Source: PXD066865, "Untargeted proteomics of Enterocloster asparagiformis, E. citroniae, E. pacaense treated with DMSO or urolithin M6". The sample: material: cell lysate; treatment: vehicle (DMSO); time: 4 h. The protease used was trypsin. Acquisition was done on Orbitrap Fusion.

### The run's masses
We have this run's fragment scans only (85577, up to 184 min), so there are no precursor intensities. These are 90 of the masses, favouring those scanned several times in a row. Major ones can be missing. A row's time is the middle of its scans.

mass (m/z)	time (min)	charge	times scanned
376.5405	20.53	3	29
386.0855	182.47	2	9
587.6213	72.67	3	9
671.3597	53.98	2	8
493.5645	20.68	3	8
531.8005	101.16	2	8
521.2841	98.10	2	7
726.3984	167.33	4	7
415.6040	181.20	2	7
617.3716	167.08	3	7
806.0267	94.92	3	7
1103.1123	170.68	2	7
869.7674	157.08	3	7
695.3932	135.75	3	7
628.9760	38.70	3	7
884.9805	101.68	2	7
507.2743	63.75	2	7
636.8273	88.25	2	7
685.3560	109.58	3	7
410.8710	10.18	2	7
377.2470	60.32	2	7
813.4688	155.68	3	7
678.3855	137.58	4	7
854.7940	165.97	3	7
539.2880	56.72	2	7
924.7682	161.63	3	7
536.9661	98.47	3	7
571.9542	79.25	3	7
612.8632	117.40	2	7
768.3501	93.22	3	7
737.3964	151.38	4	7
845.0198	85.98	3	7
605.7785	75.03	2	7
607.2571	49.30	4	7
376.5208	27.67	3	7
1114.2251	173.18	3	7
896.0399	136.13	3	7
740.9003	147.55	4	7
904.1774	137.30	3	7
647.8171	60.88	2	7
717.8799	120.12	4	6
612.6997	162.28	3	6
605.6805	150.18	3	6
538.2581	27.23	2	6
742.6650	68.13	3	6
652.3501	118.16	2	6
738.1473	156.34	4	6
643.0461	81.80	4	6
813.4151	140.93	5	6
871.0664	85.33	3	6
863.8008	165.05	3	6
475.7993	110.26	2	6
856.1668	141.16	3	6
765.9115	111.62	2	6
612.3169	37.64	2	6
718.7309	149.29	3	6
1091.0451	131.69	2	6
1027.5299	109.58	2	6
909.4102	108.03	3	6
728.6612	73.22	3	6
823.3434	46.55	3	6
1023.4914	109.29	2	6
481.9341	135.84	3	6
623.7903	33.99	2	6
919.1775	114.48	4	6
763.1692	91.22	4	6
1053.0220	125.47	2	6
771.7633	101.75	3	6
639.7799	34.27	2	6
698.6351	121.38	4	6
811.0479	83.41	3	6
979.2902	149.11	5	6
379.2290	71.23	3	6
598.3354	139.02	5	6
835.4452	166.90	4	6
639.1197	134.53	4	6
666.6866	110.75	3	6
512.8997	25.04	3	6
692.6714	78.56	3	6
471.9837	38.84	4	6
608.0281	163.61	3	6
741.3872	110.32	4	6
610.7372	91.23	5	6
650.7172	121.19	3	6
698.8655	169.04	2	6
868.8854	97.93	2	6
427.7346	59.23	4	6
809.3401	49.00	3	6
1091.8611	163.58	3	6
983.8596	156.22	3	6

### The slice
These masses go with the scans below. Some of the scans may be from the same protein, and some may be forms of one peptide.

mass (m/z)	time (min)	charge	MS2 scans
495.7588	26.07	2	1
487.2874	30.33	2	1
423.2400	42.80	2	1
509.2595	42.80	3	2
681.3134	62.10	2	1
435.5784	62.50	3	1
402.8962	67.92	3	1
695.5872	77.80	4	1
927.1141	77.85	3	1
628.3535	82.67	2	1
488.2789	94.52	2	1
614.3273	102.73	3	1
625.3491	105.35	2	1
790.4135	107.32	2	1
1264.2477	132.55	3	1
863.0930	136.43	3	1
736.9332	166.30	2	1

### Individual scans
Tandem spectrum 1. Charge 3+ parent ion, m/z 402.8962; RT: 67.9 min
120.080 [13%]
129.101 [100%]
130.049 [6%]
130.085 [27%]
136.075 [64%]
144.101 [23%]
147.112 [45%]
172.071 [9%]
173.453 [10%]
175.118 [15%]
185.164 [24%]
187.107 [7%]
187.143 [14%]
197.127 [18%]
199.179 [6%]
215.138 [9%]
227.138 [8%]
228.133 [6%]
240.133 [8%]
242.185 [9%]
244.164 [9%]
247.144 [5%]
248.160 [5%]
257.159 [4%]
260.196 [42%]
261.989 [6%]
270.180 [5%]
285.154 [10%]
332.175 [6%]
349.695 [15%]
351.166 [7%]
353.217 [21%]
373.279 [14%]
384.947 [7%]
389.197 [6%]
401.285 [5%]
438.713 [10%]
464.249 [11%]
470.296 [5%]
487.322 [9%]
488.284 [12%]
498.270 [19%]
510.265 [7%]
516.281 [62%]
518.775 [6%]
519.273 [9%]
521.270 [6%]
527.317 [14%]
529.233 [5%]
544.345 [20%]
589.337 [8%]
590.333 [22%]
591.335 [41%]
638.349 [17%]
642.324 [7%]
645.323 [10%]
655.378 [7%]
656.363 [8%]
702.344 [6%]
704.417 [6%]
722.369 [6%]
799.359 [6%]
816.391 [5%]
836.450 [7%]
Ranked matches:
1) ELKYEGNILK, 99%
Source protein: ADP-ribose pyrophosphatase (ABID13_003307, A0A3E2VCA0, Enterocloster citroniae)
Fragment assignments:
m/z 129.10: y1-H2O
m/z 130.09: y1-NH3
m/z 136.08: imm Y
m/z 147.11: y1
m/z 172.07: GN internal
m/z 187.14: y3++
m/z 215.14: a2
m/z 228.13: NI internal
m/z 242.19: y2-H2O
m/z 244.16: y4++
m/z 260.20: y2
m/z 285.15: GNI internal
m/z 332.18: b5++
m/z 353.22: b3-H2O
m/z 373.28: y3
m/z 470.30: y4-NH3
m/z 487.32: y4
m/z 516.28: b4-H2O
m/z 527.32: y5-NH3
m/z 544.35: y5
m/z 645.32: b5-H2O
m/z 655.38: y6-H2O
m/z 656.36: y6-NH3
m/z 702.34: b6-H2O
m/z 816.39: b7-H2O
m/z 836.45: y7

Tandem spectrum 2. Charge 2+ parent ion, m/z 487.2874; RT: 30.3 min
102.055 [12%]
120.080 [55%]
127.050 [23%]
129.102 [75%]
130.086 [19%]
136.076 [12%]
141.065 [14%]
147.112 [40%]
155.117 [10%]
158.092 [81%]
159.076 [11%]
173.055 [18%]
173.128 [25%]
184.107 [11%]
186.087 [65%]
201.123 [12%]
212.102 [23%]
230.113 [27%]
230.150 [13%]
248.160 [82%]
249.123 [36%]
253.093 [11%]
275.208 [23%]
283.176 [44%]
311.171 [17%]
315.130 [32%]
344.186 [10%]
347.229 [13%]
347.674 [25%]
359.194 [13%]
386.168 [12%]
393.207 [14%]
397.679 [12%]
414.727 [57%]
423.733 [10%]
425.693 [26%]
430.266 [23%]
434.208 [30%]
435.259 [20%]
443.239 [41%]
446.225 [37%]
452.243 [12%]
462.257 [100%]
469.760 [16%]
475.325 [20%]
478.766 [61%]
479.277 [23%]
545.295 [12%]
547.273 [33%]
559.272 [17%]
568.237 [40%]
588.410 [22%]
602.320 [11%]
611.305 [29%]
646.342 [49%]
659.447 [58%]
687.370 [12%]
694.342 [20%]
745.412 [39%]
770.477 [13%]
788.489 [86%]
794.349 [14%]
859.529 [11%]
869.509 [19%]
Ranked matches:
1) NAEALTVKK, 99%
Source protein: Ion-translocating oxidoreductase complex subunit G (rnfG, C0D2Y4, [Clostridium] asparagiforme)
Fragment assignments:
m/z 102.06: imm E
m/z 129.10: y1-H2O
m/z 130.09: y1-NH3
m/z 147.11: y1
m/z 158.09: a2
m/z 186.09: b2
m/z 275.21: y2
m/z 315.13: b3
m/z 386.17: b4
m/z 430.27: y8++
m/z 475.33: y4
m/z 588.41: y5
m/z 659.45: y6
m/z 770.48: y7-H2O
m/z 788.49: y7
m/z 859.53: y8

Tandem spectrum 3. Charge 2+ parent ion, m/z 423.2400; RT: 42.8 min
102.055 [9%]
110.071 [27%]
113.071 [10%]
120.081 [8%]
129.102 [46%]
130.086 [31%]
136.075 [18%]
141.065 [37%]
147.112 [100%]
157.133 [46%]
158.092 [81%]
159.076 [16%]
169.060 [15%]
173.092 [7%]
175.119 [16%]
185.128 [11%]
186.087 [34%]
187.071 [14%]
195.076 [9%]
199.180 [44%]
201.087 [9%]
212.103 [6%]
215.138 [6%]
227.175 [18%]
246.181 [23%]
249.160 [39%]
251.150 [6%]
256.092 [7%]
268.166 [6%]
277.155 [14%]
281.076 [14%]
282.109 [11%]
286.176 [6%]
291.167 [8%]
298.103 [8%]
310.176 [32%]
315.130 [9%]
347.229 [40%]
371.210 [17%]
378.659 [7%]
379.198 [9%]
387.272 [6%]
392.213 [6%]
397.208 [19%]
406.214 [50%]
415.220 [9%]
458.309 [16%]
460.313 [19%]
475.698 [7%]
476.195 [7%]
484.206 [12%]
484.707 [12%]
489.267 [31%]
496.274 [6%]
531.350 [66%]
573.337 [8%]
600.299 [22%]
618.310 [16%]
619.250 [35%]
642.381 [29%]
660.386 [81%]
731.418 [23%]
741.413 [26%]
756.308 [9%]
Against scan 2, this peptide measures about 128.09 Da lighter. Recurring here: that scan's b2, b3 and y1. Moved by the same mass: scan 2's y4 to 347.23 (y3 here), y5 to 460.31 (y4 here), y6 to 531.35 (y5 here), y7 to 660.39 (y6 here).
Ranked matches:
1) NAEALTVK, 99%
Source protein: Ion-translocating oxidoreductase complex subunit G (rnfG, C0D2Y4, [Clostridium] asparagiforme)
Fragment assignments:
m/z 102.06: imm E
m/z 129.10: y1-H2O
m/z 130.09: y1-NH3
m/z 147.11: y1
m/z 157.13: AL-CO internal
m/z 158.09: a2
m/z 169.06: b2-NH3
m/z 173.09: AE-CO internal
m/z 185.13: AL internal
m/z 186.09: b2
m/z 201.09: AE internal
m/z 215.14: LT internal
m/z 246.18: y2
m/z 268.17: ALT-H2O internal
m/z 286.18: ALT internal
m/z 298.10: b3-NH3
m/z 315.13: b3
m/z 347.23: y3
m/z 415.22: EALT internal
m/z 460.31: y4
m/z 531.35: y5
m/z 600.30: b6
m/z 642.38: y6-H2O
m/z 660.39: y6
Probably mixed in: LLEPTSGK (2+, m/z 422.74): b2 227.18, y3 291.17, y4 392.21, y5 489.27, y6 618.31

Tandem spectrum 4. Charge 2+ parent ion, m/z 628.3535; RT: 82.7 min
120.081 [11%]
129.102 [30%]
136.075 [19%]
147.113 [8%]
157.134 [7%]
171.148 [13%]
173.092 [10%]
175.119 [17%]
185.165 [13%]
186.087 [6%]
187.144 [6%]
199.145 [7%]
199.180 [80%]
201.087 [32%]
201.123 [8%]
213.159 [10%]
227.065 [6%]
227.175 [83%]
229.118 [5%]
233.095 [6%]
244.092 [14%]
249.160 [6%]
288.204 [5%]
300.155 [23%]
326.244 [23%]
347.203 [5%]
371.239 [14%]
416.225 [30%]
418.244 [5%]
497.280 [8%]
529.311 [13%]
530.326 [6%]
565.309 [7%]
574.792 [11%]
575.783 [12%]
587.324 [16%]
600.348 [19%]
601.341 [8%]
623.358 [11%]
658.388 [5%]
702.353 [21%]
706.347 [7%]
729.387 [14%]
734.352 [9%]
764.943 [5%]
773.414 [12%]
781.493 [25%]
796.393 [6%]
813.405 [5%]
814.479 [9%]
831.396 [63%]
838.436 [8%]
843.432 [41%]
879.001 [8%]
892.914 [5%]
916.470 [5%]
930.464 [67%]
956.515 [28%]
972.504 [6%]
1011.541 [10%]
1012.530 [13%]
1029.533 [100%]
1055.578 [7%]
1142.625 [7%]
Ranked matches:
1) ILVVEDNALNR, 99%
Source protein: Stage 0 sporulation protein A homolog (WMQ36_25020, A0ABV1DCW6, Enterocloster hominis)
Fragment assignments:
m/z 171.15: VV-CO internal
m/z 175.12: y1
m/z 185.17: LV-CO internal
m/z 186.09: NA internal
m/z 199.15: VV internal
m/z 199.18: a2
m/z 201.12: VE-CO internal
m/z 213.16: LV internal
m/z 227.18: b2
m/z 229.12: VE internal
m/z 326.24: b3
m/z 587.32: y5
m/z 702.35: y6
m/z 831.40: y7
m/z 930.46: y8
m/z 1029.53: y9
m/z 1142.63: y10

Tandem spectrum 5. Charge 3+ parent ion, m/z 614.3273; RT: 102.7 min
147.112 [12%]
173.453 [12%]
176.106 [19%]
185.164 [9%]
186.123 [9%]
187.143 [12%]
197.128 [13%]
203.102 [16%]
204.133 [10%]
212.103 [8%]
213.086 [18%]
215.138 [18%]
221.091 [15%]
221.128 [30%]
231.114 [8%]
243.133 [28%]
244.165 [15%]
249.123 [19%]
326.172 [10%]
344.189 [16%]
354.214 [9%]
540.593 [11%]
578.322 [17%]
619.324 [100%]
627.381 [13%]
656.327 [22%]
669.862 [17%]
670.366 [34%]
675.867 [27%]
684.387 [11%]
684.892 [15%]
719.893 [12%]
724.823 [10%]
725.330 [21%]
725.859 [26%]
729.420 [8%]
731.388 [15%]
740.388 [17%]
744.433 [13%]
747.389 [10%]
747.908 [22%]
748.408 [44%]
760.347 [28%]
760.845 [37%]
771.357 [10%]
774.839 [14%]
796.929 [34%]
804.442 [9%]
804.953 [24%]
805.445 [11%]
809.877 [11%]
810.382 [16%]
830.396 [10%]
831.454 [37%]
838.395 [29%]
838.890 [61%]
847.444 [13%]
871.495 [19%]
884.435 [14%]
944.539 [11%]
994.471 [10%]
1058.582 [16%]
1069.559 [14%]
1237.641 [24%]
Ranked matches:
1) FTLEIPAGKLDAPDEPK, 99%
Source protein: ADP-ribose pyrophosphatase (ABID13_003307, A0A3E2VCA0, Enterocloster citroniae)
Fragment assignments:
m/z 147.11: y1
m/z 221.13: a2
m/z 231.11: b2-H2O
m/z 244.17: y2
m/z 249.12: b2
m/z 354.21: PAGK internal
m/z 619.32: y12++
m/z 656.33: y6
m/z 675.87: y13++
m/z 731.39: y14-H2O++
m/z 740.39: y14++
m/z 771.36: y7
m/z 796.93: y15++
m/z 847.44: y16++
m/z 884.44: y8
m/z 1069.56: y10
m/z 1237.64: y12

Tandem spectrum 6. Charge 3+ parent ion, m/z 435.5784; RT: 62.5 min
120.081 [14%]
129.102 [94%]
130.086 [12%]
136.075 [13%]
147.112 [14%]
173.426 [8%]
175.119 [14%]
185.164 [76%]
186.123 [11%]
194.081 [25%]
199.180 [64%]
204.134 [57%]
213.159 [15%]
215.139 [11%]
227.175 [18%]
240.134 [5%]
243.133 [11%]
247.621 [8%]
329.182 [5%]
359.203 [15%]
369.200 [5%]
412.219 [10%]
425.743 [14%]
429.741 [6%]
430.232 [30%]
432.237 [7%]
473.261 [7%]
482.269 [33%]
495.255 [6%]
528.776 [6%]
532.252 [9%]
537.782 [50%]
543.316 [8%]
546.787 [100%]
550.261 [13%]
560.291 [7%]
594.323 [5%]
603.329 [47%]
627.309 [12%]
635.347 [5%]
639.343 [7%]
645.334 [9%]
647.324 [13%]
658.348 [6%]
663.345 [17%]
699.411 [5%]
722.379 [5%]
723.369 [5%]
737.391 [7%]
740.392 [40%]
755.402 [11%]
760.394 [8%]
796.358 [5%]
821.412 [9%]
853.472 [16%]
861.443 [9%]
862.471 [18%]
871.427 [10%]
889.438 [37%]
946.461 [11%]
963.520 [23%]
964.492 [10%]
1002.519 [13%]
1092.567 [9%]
Ranked matches:
1) IIEKYDLAPSR, 85%
Source protein: Stage 0 sporulation protein A homolog (WMQ36_25020, A0ABV1DCW6, Enterocloster hominis)
Fragment assignments:
m/z 136.08: imm Y
m/z 175.12: y1
m/z 199.18: a2
m/z 227.18: b2
m/z 359.20: y3
m/z 658.35: y6
m/z 821.41: y7

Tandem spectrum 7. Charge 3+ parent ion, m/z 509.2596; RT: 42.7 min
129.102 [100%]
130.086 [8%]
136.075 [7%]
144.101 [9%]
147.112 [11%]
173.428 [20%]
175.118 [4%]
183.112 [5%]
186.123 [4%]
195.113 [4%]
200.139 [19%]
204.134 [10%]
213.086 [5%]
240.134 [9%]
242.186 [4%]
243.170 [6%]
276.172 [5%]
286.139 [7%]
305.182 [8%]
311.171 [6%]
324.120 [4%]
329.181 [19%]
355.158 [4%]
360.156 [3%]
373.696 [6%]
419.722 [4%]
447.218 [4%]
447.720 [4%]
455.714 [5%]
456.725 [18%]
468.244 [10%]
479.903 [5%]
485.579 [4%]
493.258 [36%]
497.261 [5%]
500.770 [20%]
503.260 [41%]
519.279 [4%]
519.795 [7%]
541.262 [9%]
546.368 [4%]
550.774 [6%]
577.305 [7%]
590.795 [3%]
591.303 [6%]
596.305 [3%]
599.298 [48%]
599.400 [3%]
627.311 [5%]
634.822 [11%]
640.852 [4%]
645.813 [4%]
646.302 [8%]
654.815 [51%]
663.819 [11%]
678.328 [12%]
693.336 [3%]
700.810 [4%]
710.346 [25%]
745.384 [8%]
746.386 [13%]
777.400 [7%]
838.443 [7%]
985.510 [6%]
Ranked matches:
1) AKEPDFKNQYTGK, 99%
Source protein: Ion-translocating oxidoreductase complex subunit G (rnfG, C0D2Y4, [Clostridium] asparagiforme)
Fragment assignments:
m/z 129.10: y1-H2O
m/z 130.09: y1-NH3
m/z 136.08: imm Y
m/z 147.11: y1
m/z 183.11: b2-NH3
m/z 186.12: y2-H2O
m/z 200.14: b2
m/z 204.13: y2
m/z 213.09: PD internal
m/z 276.17: FK internal
m/z 305.18: y3
m/z 311.17: b3-H2O
m/z 329.18: b3
m/z 360.16: PDF internal
m/z 419.72: y7++
m/z 468.24: y4
m/z 485.58: y12+++
m/z 493.26: y8++
m/z 503.26: parent-H2O+++
m/z 541.26: b5
m/z 550.77: y9++
m/z 596.31: y5
m/z 599.30: y10++
m/z 654.82: y11-H2O++
m/z 663.82: y11++
m/z 710.35: y6
m/z 838.44: y7
m/z 985.51: y8

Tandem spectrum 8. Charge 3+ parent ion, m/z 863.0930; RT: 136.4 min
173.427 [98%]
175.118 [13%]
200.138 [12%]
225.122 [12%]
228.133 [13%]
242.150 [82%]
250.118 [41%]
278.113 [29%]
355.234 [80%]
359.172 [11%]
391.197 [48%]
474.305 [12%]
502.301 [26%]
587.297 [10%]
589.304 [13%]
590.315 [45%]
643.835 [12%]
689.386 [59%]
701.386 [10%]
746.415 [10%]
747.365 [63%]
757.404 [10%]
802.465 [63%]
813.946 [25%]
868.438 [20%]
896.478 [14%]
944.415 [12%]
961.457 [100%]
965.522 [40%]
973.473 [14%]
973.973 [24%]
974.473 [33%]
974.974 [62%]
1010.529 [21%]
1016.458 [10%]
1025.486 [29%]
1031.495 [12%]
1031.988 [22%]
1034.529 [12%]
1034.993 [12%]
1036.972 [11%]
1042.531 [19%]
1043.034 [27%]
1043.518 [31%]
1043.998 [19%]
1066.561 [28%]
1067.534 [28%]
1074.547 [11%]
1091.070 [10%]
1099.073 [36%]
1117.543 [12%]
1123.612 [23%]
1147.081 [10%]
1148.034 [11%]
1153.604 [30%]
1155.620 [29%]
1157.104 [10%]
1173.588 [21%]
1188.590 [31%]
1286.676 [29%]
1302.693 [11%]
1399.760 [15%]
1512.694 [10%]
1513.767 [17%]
Ranked matches:
1) IQIFPFNSQDDESTYLVNDTIK, 99%
Source protein: Uncharacterized protein (CLOSTASPAR_05560, C0D8G2, [Clostridium] asparagiforme)
Fragment assignments:
m/z 225.12: b2-NH3
m/z 242.15: b2
m/z 355.23: b3
m/z 359.17: PFN internal
m/z 474.31: a4
m/z 502.30: b4
m/z 590.32: y5
m/z 689.39: y6
m/z 746.42: b6
m/z 802.47: y7
m/z 965.52: y8
m/z 1066.56: y9
m/z 1153.60: y10
m/z 1512.69: y13

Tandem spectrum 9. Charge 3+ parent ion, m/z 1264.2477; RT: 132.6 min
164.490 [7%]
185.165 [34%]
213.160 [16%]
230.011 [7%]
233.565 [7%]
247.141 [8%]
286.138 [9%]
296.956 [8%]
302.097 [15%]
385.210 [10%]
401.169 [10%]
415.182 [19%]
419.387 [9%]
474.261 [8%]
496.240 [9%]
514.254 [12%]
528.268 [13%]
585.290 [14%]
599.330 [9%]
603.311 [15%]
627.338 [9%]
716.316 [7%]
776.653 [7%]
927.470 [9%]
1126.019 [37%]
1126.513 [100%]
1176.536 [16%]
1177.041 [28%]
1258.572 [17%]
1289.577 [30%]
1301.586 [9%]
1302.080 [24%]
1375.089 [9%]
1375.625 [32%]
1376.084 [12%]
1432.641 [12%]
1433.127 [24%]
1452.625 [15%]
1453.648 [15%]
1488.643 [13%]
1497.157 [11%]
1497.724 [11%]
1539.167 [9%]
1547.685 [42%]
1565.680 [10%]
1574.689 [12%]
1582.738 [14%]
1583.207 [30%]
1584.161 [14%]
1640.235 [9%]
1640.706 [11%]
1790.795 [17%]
Ranked matches:
1) VIGDELATQDFSYTPSDEEKLYYGGFFDENNVK, 90%
Source protein: Uncharacterized protein (CLOSTASPAR_05560, C0D8G2, [Clostridium] asparagiforme)
Fragment assignments:
m/z 185.17: a2
m/z 213.16: b2
m/z 286.14: IGD internal
m/z 302.10: GDE internal
m/z 385.21: b4
m/z 401.17: TPSD internal
m/z 415.18: IGDE internal
m/z 474.26: y4
m/z 496.24: b5-H2O
m/z 514.25: b5
m/z 585.29: y5-H2O
m/z 603.31: y5
m/z 627.34: b6
m/z 927.47: b9
m/z 1126.02: y19++
m/z 1126.51: y10
m/z 1176.54: y20++
m/z 1177.04: y20++ M+1
m/z 1258.57: parent-NH3+++
m/z 1289.58: y11
m/z 1301.59: y22++
m/z 1302.08: y22++ M+1
m/z 1432.64: y24++
m/z 1452.63: y12

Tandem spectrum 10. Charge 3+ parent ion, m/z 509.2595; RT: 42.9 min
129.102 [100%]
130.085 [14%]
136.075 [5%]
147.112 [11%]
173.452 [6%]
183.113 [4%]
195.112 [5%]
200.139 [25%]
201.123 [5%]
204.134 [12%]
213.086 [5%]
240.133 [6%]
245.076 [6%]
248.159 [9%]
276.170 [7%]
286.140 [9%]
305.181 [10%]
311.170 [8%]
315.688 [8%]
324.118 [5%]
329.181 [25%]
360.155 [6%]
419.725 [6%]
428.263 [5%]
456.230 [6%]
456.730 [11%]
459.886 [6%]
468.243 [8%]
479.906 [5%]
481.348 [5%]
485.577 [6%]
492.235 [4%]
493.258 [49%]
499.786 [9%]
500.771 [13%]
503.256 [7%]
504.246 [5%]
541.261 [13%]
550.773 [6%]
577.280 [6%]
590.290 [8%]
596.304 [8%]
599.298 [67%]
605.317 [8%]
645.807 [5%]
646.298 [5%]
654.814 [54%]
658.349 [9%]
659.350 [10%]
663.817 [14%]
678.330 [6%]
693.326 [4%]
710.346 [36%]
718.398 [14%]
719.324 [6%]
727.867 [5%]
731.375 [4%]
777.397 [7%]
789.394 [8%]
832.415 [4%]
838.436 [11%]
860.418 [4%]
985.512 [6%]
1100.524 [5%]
The same precursor as scan 7 and at about the same time. Recurring here: that scan's y7, y7++, y8, y8++, y9++, y10++, y11++ and y12+++.
Ranked matches:
1) AKEPDFKNQYTGK, 99%
Source protein: Ion-translocating oxidoreductase complex subunit G (rnfG, C0D2Y4, [Clostridium] asparagiforme)
Fragment assignments:
m/z 129.10: y1-H2O
m/z 130.09: y1-NH3
m/z 136.08: imm Y
m/z 147.11: y1
m/z 183.11: b2-NH3
m/z 200.14: b2
m/z 204.13: y2
m/z 213.09: PD internal
m/z 276.17: FK internal
m/z 305.18: y3
m/z 311.17: b3-H2O
m/z 329.18: b3
m/z 360.16: PDF internal
m/z 419.73: y7++
m/z 456.73: b8-H2O++
m/z 468.24: y4
m/z 485.58: y12+++
m/z 493.26: y8++
m/z 503.26: parent-H2O+++
m/z 541.26: b5
m/z 550.77: y9++
m/z 590.29: y10-H2O++
m/z 596.30: y5
m/z 599.30: y10++
m/z 654.81: y11-H2O++
m/z 663.82: y11++
m/z 693.33: y6-NH3
m/z 710.35: y6
m/z 727.87: y12++
m/z 838.44: y7
m/z 985.51: y8
m/z 1100.52: y9

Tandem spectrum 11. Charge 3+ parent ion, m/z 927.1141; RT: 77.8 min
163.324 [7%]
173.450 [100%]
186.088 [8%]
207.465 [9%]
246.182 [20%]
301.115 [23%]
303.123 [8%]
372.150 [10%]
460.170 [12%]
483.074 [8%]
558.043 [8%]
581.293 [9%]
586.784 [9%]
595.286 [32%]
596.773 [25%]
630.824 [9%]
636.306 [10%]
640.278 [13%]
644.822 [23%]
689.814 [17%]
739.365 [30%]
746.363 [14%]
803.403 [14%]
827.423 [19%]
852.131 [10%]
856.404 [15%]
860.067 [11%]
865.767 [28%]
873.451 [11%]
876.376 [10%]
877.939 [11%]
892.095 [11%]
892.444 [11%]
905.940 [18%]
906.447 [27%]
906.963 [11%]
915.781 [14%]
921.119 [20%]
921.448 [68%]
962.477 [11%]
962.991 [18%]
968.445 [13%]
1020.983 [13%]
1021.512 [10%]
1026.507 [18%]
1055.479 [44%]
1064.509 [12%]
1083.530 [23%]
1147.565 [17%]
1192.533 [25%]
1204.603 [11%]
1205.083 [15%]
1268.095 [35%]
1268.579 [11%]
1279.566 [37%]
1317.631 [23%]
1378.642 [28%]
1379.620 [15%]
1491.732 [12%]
Ranked matches:
1) ANDANKNQLGYVIVSHSNDSYGGEVK, 99%
Source protein: Ion-translocating oxidoreductase complex subunit G (rnfG, C0D2Y4, [Clostridium] asparagiforme)
Fragment assignments:
m/z 186.09: b2
m/z 246.18: y2
m/z 301.12: b3
m/z 372.15: b4
m/z 595.29: b11++
m/z 596.77: y11++
m/z 636.31: b12-NH3++
m/z 640.28: y12++
m/z 644.82: b12++
m/z 689.81: y13++
m/z 739.37: y7
m/z 746.36: y14++
m/z 856.40: b8
m/z 905.94: y17++
m/z 906.45: b17++
m/z 921.12: parent-H2O+++
m/z 921.45: parent-NH3+++
m/z 962.48: y18++
m/z 968.45: y9
m/z 1020.98: b19++
m/z 1026.51: b10
m/z 1055.48: y10
m/z 1064.51: b20++
m/z 1083.53: y20++
m/z 1147.57: y21++
m/z 1192.53: y11
m/z 1204.60: y22++
m/z 1279.57: y12
m/z 1378.64: y13
m/z 1491.73: y14

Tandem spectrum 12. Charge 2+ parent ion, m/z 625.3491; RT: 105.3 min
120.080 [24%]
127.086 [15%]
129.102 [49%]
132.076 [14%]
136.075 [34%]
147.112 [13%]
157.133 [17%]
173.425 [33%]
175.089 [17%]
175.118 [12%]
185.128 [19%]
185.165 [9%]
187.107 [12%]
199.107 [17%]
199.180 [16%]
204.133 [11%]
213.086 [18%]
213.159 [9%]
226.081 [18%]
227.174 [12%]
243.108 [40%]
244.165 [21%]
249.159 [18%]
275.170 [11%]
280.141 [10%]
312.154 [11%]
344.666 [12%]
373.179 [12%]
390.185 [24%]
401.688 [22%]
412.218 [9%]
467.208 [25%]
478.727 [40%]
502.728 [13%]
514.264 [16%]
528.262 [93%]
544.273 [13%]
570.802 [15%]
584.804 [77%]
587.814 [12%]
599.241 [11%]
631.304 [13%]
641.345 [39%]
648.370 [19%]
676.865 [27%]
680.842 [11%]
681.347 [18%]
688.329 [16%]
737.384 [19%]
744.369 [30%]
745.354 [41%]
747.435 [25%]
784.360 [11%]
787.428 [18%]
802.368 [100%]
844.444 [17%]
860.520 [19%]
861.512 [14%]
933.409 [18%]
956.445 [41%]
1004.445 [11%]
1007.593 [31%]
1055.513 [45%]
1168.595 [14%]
Ranked matches:
1) NQFLVYLQPK, 99%
Source protein: Stage 0 sporulation protein A homolog (WMQ36_25020, A0ABV1DCW6, Enterocloster hominis)
Fragment assignments:
m/z 120.08: imm F
m/z 129.10: y1-H2O
m/z 136.08: imm Y
m/z 147.11: y1
m/z 226.08: b2-NH3
m/z 243.11: b2
m/z 244.17: y2
m/z 648.37: y5
m/z 747.44: y6
m/z 860.52: y7
m/z 1007.59: y8

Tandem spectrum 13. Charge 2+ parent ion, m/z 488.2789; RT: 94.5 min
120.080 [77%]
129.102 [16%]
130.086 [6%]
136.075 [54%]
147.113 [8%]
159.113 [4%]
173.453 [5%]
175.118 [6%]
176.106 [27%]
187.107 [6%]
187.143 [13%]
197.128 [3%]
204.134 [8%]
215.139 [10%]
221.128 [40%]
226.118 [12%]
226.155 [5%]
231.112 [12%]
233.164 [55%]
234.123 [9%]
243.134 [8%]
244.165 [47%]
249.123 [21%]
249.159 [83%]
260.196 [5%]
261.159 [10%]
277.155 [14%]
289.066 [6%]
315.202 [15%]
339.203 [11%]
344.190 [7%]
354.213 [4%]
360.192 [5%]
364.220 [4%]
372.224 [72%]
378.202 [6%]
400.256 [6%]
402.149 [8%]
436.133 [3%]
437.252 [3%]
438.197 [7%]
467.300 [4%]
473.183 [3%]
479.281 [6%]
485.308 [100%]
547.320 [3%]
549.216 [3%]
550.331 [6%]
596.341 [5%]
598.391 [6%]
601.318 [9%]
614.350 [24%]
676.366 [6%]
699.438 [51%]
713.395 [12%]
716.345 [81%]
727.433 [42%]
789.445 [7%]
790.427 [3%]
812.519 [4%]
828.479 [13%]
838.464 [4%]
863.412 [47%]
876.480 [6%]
Compared with scan 5, this peptide measures about 865.42 Da lighter. The peaks in common include scan 5's b2 and y1. Moved by the same mass, divided by the ion's charge: scan 5's y12 to 372.22 (y4 here), y15++ to 364.22 (y7++ here).
Ranked matches:
1) FTLEIPAGK, 99%
Source protein: ADP-ribose pyrophosphatase (ABID13_003307, A0A3E2VCA0, Enterocloster citroniae)
Fragment assignments:
m/z 120.08: imm F
m/z 129.10: y1-H2O
m/z 130.09: y1-NH3
m/z 147.11: y1
m/z 187.11: y2-NH3
m/z 204.13: y2
m/z 221.13: a2
m/z 226.12: PAG internal
m/z 231.11: b2-H2O
m/z 249.12: b2
m/z 339.20: IPAG internal
m/z 354.21: y4-H2O
m/z 364.22: y7++
m/z 372.22: y4
m/z 485.31: y5
m/z 596.34: y6-H2O
m/z 614.35: y6
m/z 727.43: y7
m/z 828.48: y8

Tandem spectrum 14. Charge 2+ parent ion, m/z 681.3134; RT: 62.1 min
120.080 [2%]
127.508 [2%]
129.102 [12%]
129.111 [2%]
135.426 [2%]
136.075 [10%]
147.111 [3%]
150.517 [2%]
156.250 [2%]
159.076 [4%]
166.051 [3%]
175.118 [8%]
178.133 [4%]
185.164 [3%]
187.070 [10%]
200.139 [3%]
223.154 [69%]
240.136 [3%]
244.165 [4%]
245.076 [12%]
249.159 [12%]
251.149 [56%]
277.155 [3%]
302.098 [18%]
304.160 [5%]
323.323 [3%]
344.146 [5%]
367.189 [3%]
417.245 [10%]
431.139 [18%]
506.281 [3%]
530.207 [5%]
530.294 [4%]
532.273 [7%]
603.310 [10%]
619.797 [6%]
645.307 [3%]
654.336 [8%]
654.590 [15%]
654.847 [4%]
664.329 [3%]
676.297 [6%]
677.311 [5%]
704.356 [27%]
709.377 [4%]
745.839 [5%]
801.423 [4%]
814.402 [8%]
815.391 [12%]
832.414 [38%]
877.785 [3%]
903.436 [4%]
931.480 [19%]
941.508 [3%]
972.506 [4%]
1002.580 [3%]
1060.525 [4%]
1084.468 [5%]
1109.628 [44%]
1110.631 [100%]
Ranked matches:
1) DADEVQTADIER, 99%
Source protein: Phosphoglucomutase (CLOSTASPAR_06816, C0DC09, [Clostridium] asparagiforme)
Fragment assignments:
m/z 159.08: a2
m/z 175.12: y1
m/z 187.07: b2
m/z 302.10: b3
m/z 304.16: y2
m/z 344.15: DEV internal
m/z 417.25: y3
m/z 431.14: b4
m/z 530.21: b5
m/z 532.27: y4
m/z 603.31: y5
m/z 704.36: y6
m/z 814.40: y7-H2O
m/z 815.39: y7-NH3
m/z 832.41: y7
m/z 931.48: y8
m/z 1060.53: y9

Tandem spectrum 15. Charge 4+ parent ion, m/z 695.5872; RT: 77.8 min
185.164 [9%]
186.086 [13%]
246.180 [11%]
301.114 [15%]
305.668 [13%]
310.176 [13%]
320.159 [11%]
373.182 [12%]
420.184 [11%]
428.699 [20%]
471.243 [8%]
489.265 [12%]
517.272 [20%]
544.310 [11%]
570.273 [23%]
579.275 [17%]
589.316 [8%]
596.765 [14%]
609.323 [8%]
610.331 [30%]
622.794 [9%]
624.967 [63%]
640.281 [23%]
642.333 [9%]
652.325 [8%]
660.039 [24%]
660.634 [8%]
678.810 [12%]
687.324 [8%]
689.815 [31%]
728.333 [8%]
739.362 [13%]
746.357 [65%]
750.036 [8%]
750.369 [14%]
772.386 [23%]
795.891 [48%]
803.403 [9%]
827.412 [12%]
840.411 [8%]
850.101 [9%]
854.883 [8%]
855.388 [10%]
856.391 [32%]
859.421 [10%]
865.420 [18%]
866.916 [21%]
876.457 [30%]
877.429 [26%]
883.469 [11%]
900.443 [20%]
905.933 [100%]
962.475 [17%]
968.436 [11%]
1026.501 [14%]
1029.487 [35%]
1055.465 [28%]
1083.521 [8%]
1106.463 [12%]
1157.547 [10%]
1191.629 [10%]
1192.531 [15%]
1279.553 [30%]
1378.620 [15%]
The same neutral mass as scan 11, at another charge and at about the same time. The peaks in common include scan 11's y12, y12++, y13, y13++, y14++, y17++, y18++ and y20++.
Ranked matches:
1) ANDANKNQLGYVIVSHSNDSYGGEVK, 99%
Source protein: Ion-translocating oxidoreductase complex subunit G (rnfG, C0D2Y4, [Clostridium] asparagiforme)
Fragment assignments:
m/z 186.09: b2
m/z 246.18: y2
m/z 301.11: b3
m/z 320.16: GYV internal
m/z 420.18: b8-NH3++
m/z 428.70: b8++
m/z 489.27: y5
m/z 596.77: y11++
m/z 640.28: y12++
m/z 652.33: y6
m/z 689.82: y13++
m/z 728.33: b7
m/z 739.36: y7
m/z 746.36: y14++
m/z 795.89: y15++
m/z 803.40: y22+++
m/z 856.39: b8
m/z 865.42: y24+++
m/z 877.43: y16++
m/z 905.93: y17++
m/z 962.48: y18++
m/z 968.44: y9
m/z 1026.50: b10
m/z 1055.47: y10
m/z 1083.52: y20++
m/z 1192.53: y11
m/z 1279.55: y12
m/z 1378.62: y13

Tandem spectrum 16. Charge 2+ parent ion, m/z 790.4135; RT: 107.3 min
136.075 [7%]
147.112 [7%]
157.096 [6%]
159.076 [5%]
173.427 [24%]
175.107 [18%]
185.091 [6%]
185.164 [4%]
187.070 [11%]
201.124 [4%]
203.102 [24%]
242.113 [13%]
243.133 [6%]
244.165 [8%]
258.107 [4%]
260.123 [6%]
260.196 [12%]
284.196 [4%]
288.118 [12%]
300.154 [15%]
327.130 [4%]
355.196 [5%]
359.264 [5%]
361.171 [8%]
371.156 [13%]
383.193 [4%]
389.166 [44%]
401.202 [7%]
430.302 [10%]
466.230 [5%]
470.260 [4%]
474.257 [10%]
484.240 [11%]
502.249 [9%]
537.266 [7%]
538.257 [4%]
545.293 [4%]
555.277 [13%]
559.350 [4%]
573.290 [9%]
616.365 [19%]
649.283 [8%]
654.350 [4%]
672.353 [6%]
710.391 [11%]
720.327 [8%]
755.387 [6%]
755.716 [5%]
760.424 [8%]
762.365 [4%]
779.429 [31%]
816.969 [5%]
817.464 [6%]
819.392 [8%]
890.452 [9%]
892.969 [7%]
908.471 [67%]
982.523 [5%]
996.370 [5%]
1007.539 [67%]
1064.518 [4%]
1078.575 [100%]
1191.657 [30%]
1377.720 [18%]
Ranked matches:
1) TTGEIAVEYGEAVLK, 99%
Source protein: Uncharacterized protein (CLOSTASPAR_05560, C0D8G2, [Clostridium] asparagiforme)
Fragment assignments:
m/z 136.08: imm Y
m/z 147.11: y1
m/z 159.08: TG internal
m/z 175.11: a2
m/z 185.09: b2-H2O
m/z 187.07: GE internal
m/z 203.10: b2
m/z 242.11: b3-H2O
m/z 243.13: EI internal
m/z 258.11: GEA internal
m/z 260.12: b3
m/z 260.20: y2
m/z 284.20: IAV internal
m/z 288.12: TGE internal
m/z 300.15: GEI internal
m/z 359.26: y3
m/z 361.17: a4
m/z 371.16: b4-H2O
m/z 389.17: b4
m/z 401.20: TGEI internal
m/z 430.30: y4
m/z 474.26: a5
m/z 484.24: b5-H2O
m/z 502.25: b5
m/z 545.29: a6
m/z 555.28: b6-H2O
m/z 573.29: b6
m/z 616.37: y6
m/z 654.35: b7-H2O
m/z 672.35: b7
m/z 779.43: y7
m/z 890.45: y8-H2O
m/z 908.47: y8
m/z 1007.54: y9
m/z 1078.58: y10
m/z 1191.66: y11
m/z 1377.72: y13

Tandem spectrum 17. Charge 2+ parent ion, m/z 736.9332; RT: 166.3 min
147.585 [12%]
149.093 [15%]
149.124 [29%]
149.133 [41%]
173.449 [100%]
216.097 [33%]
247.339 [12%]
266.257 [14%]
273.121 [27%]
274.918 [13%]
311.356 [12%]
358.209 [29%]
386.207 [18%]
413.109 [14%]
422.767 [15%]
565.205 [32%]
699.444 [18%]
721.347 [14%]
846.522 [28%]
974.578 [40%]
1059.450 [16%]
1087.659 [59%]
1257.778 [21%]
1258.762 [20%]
Ranked matches:
1) SQGILQFIINLAR, 99%
Source protein: Stage 0 sporulation protein A homolog (WMQ36_25020, A0ABV1DCW6, Enterocloster hominis)
Fragment assignments:
m/z 216.10: b2
m/z 273.12: b3
m/z 358.21: a4
m/z 386.21: b4
m/z 699.44: y6
m/z 846.52: y7
m/z 974.58: y8
m/z 1087.66: y9
m/z 1257.78: y11

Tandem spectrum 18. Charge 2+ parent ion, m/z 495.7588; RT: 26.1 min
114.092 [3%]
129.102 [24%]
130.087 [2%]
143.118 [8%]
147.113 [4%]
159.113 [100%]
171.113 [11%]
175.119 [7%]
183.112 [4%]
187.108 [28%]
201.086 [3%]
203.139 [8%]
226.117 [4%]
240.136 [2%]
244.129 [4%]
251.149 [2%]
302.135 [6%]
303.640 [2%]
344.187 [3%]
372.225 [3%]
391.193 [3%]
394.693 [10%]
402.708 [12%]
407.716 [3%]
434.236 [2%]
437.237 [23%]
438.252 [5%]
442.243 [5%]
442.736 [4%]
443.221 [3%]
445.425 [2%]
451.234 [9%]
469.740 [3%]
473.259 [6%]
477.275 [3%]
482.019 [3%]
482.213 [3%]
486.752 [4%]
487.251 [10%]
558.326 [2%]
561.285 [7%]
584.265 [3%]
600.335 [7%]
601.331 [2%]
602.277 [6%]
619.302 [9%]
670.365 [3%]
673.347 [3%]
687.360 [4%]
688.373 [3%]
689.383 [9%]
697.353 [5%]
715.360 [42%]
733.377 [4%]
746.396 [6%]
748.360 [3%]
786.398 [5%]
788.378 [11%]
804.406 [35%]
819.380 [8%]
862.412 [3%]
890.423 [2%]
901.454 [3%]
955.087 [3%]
Ranked matches:
1) SVDKKDDLA, 99%
Source protein: a variant or close relative of ADP-ribose pyrophosphatase (ABID13_003307, A0A3E2VCA0, Enterocloster citroniae)
Fragment assignments:
m/z 159.11: a2
m/z 187.11: b2
m/z 203.14: y2
m/z 244.13: DK internal
m/z 302.14: b3
m/z 372.23: DKK internal
m/z 394.69: b7++
m/z 402.71: y7++
m/z 451.23: b8++
m/z 486.75: parent-H2O++
m/z 487.25: DKKD internal
m/z 558.33: b5
m/z 561.29: y5
m/z 673.35: b6
m/z 689.38: y6
m/z 786.40: y7-H2O
m/z 788.38: b7
m/z 804.41: y7
m/z 901.45: b8

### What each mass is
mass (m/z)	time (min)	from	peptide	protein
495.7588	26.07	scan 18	SVDKKDDLA	a variant or close relative of ADP-ribose pyrophosphatase (A0A3E2VCA0)
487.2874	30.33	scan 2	NAEALTVKK	rnfG
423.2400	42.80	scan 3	NAEALTVK	rnfG
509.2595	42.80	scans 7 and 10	AKEPDFKNQYTGK	rnfG
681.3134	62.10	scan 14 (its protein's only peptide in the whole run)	DADEVQTADIER	Phosphoglucomutase (C0DC09) (rests on one peptide)
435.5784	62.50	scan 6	IIEKYDLAPSR	Stage 0 sporulation protein A homolog (A0ABV1DCW6)
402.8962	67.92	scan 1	ELKYEGNILK	ADP-ribose pyrophosphatase (A0A3E2VCA0)
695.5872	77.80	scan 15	ANDANKNQLGYVIVSHSNDSYGGEVK	rnfG
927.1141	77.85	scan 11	ANDANKNQLGYVIVSHSNDSYGGEVK	rnfG
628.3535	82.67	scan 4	ILVVEDNALNR	Stage 0 sporulation protein A homolog (A0ABV1DCW6)
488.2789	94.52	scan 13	FTLEIPAGK	ADP-ribose pyrophosphatase (A0A3E2VCA0)
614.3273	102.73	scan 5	FTLEIPAGKLDAPDEPK	ADP-ribose pyrophosphatase (A0A3E2VCA0)
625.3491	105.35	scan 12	NQFLVYLQPK	Stage 0 sporulation protein A homolog (A0ABV1DCW6)
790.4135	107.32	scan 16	TTGEIAVEYGEAVLK	Uncharacterized protein (C0D8G2)
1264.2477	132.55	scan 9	VIGDELATQDFSYTPSDEEKLYYGGFFDENNVK	Uncharacterized protein (C0D8G2)
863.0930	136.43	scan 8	IQIFPFNSQDDESTYLVNDTIK	Uncharacterized protein (C0D8G2)
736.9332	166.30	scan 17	SQGILQFIINLAR	Stage 0 sporulation protein A homolog (A0ABV1DCW6)

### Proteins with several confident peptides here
- Scans 1, 5, 13 and 18: 4 peptides of ADP-ribose pyrophosphatase (ABID13_003307, A0A3E2VCA0, Enterocloster citroniae) or of its close relatives.
- Scans 2, 3, 7, 10, 11 and 15: 4 peptides of Ion-translocating oxidoreductase complex subunit G (rnfG, C0D2Y4, [Clostridium] asparagiforme). These scans cover residues 90-115 and 144-165 of its 204 residues.
- Scans 4, 6, 12 and 17: 4 peptides of Stage 0 sporulation protein A homolog (WMQ36_25020, A0ABV1DCW6, Enterocloster hominis). These scans cover residues 7-17, 313-322, 411-421 and 491-503 of its 649 residues.
- Scans 8, 9 and 16: 3 peptides of Uncharacterized protein (CLOSTASPAR_05560, C0D8G2, [Clostridium] asparagiforme). These scans cover residues 98-167 of its 178 residues.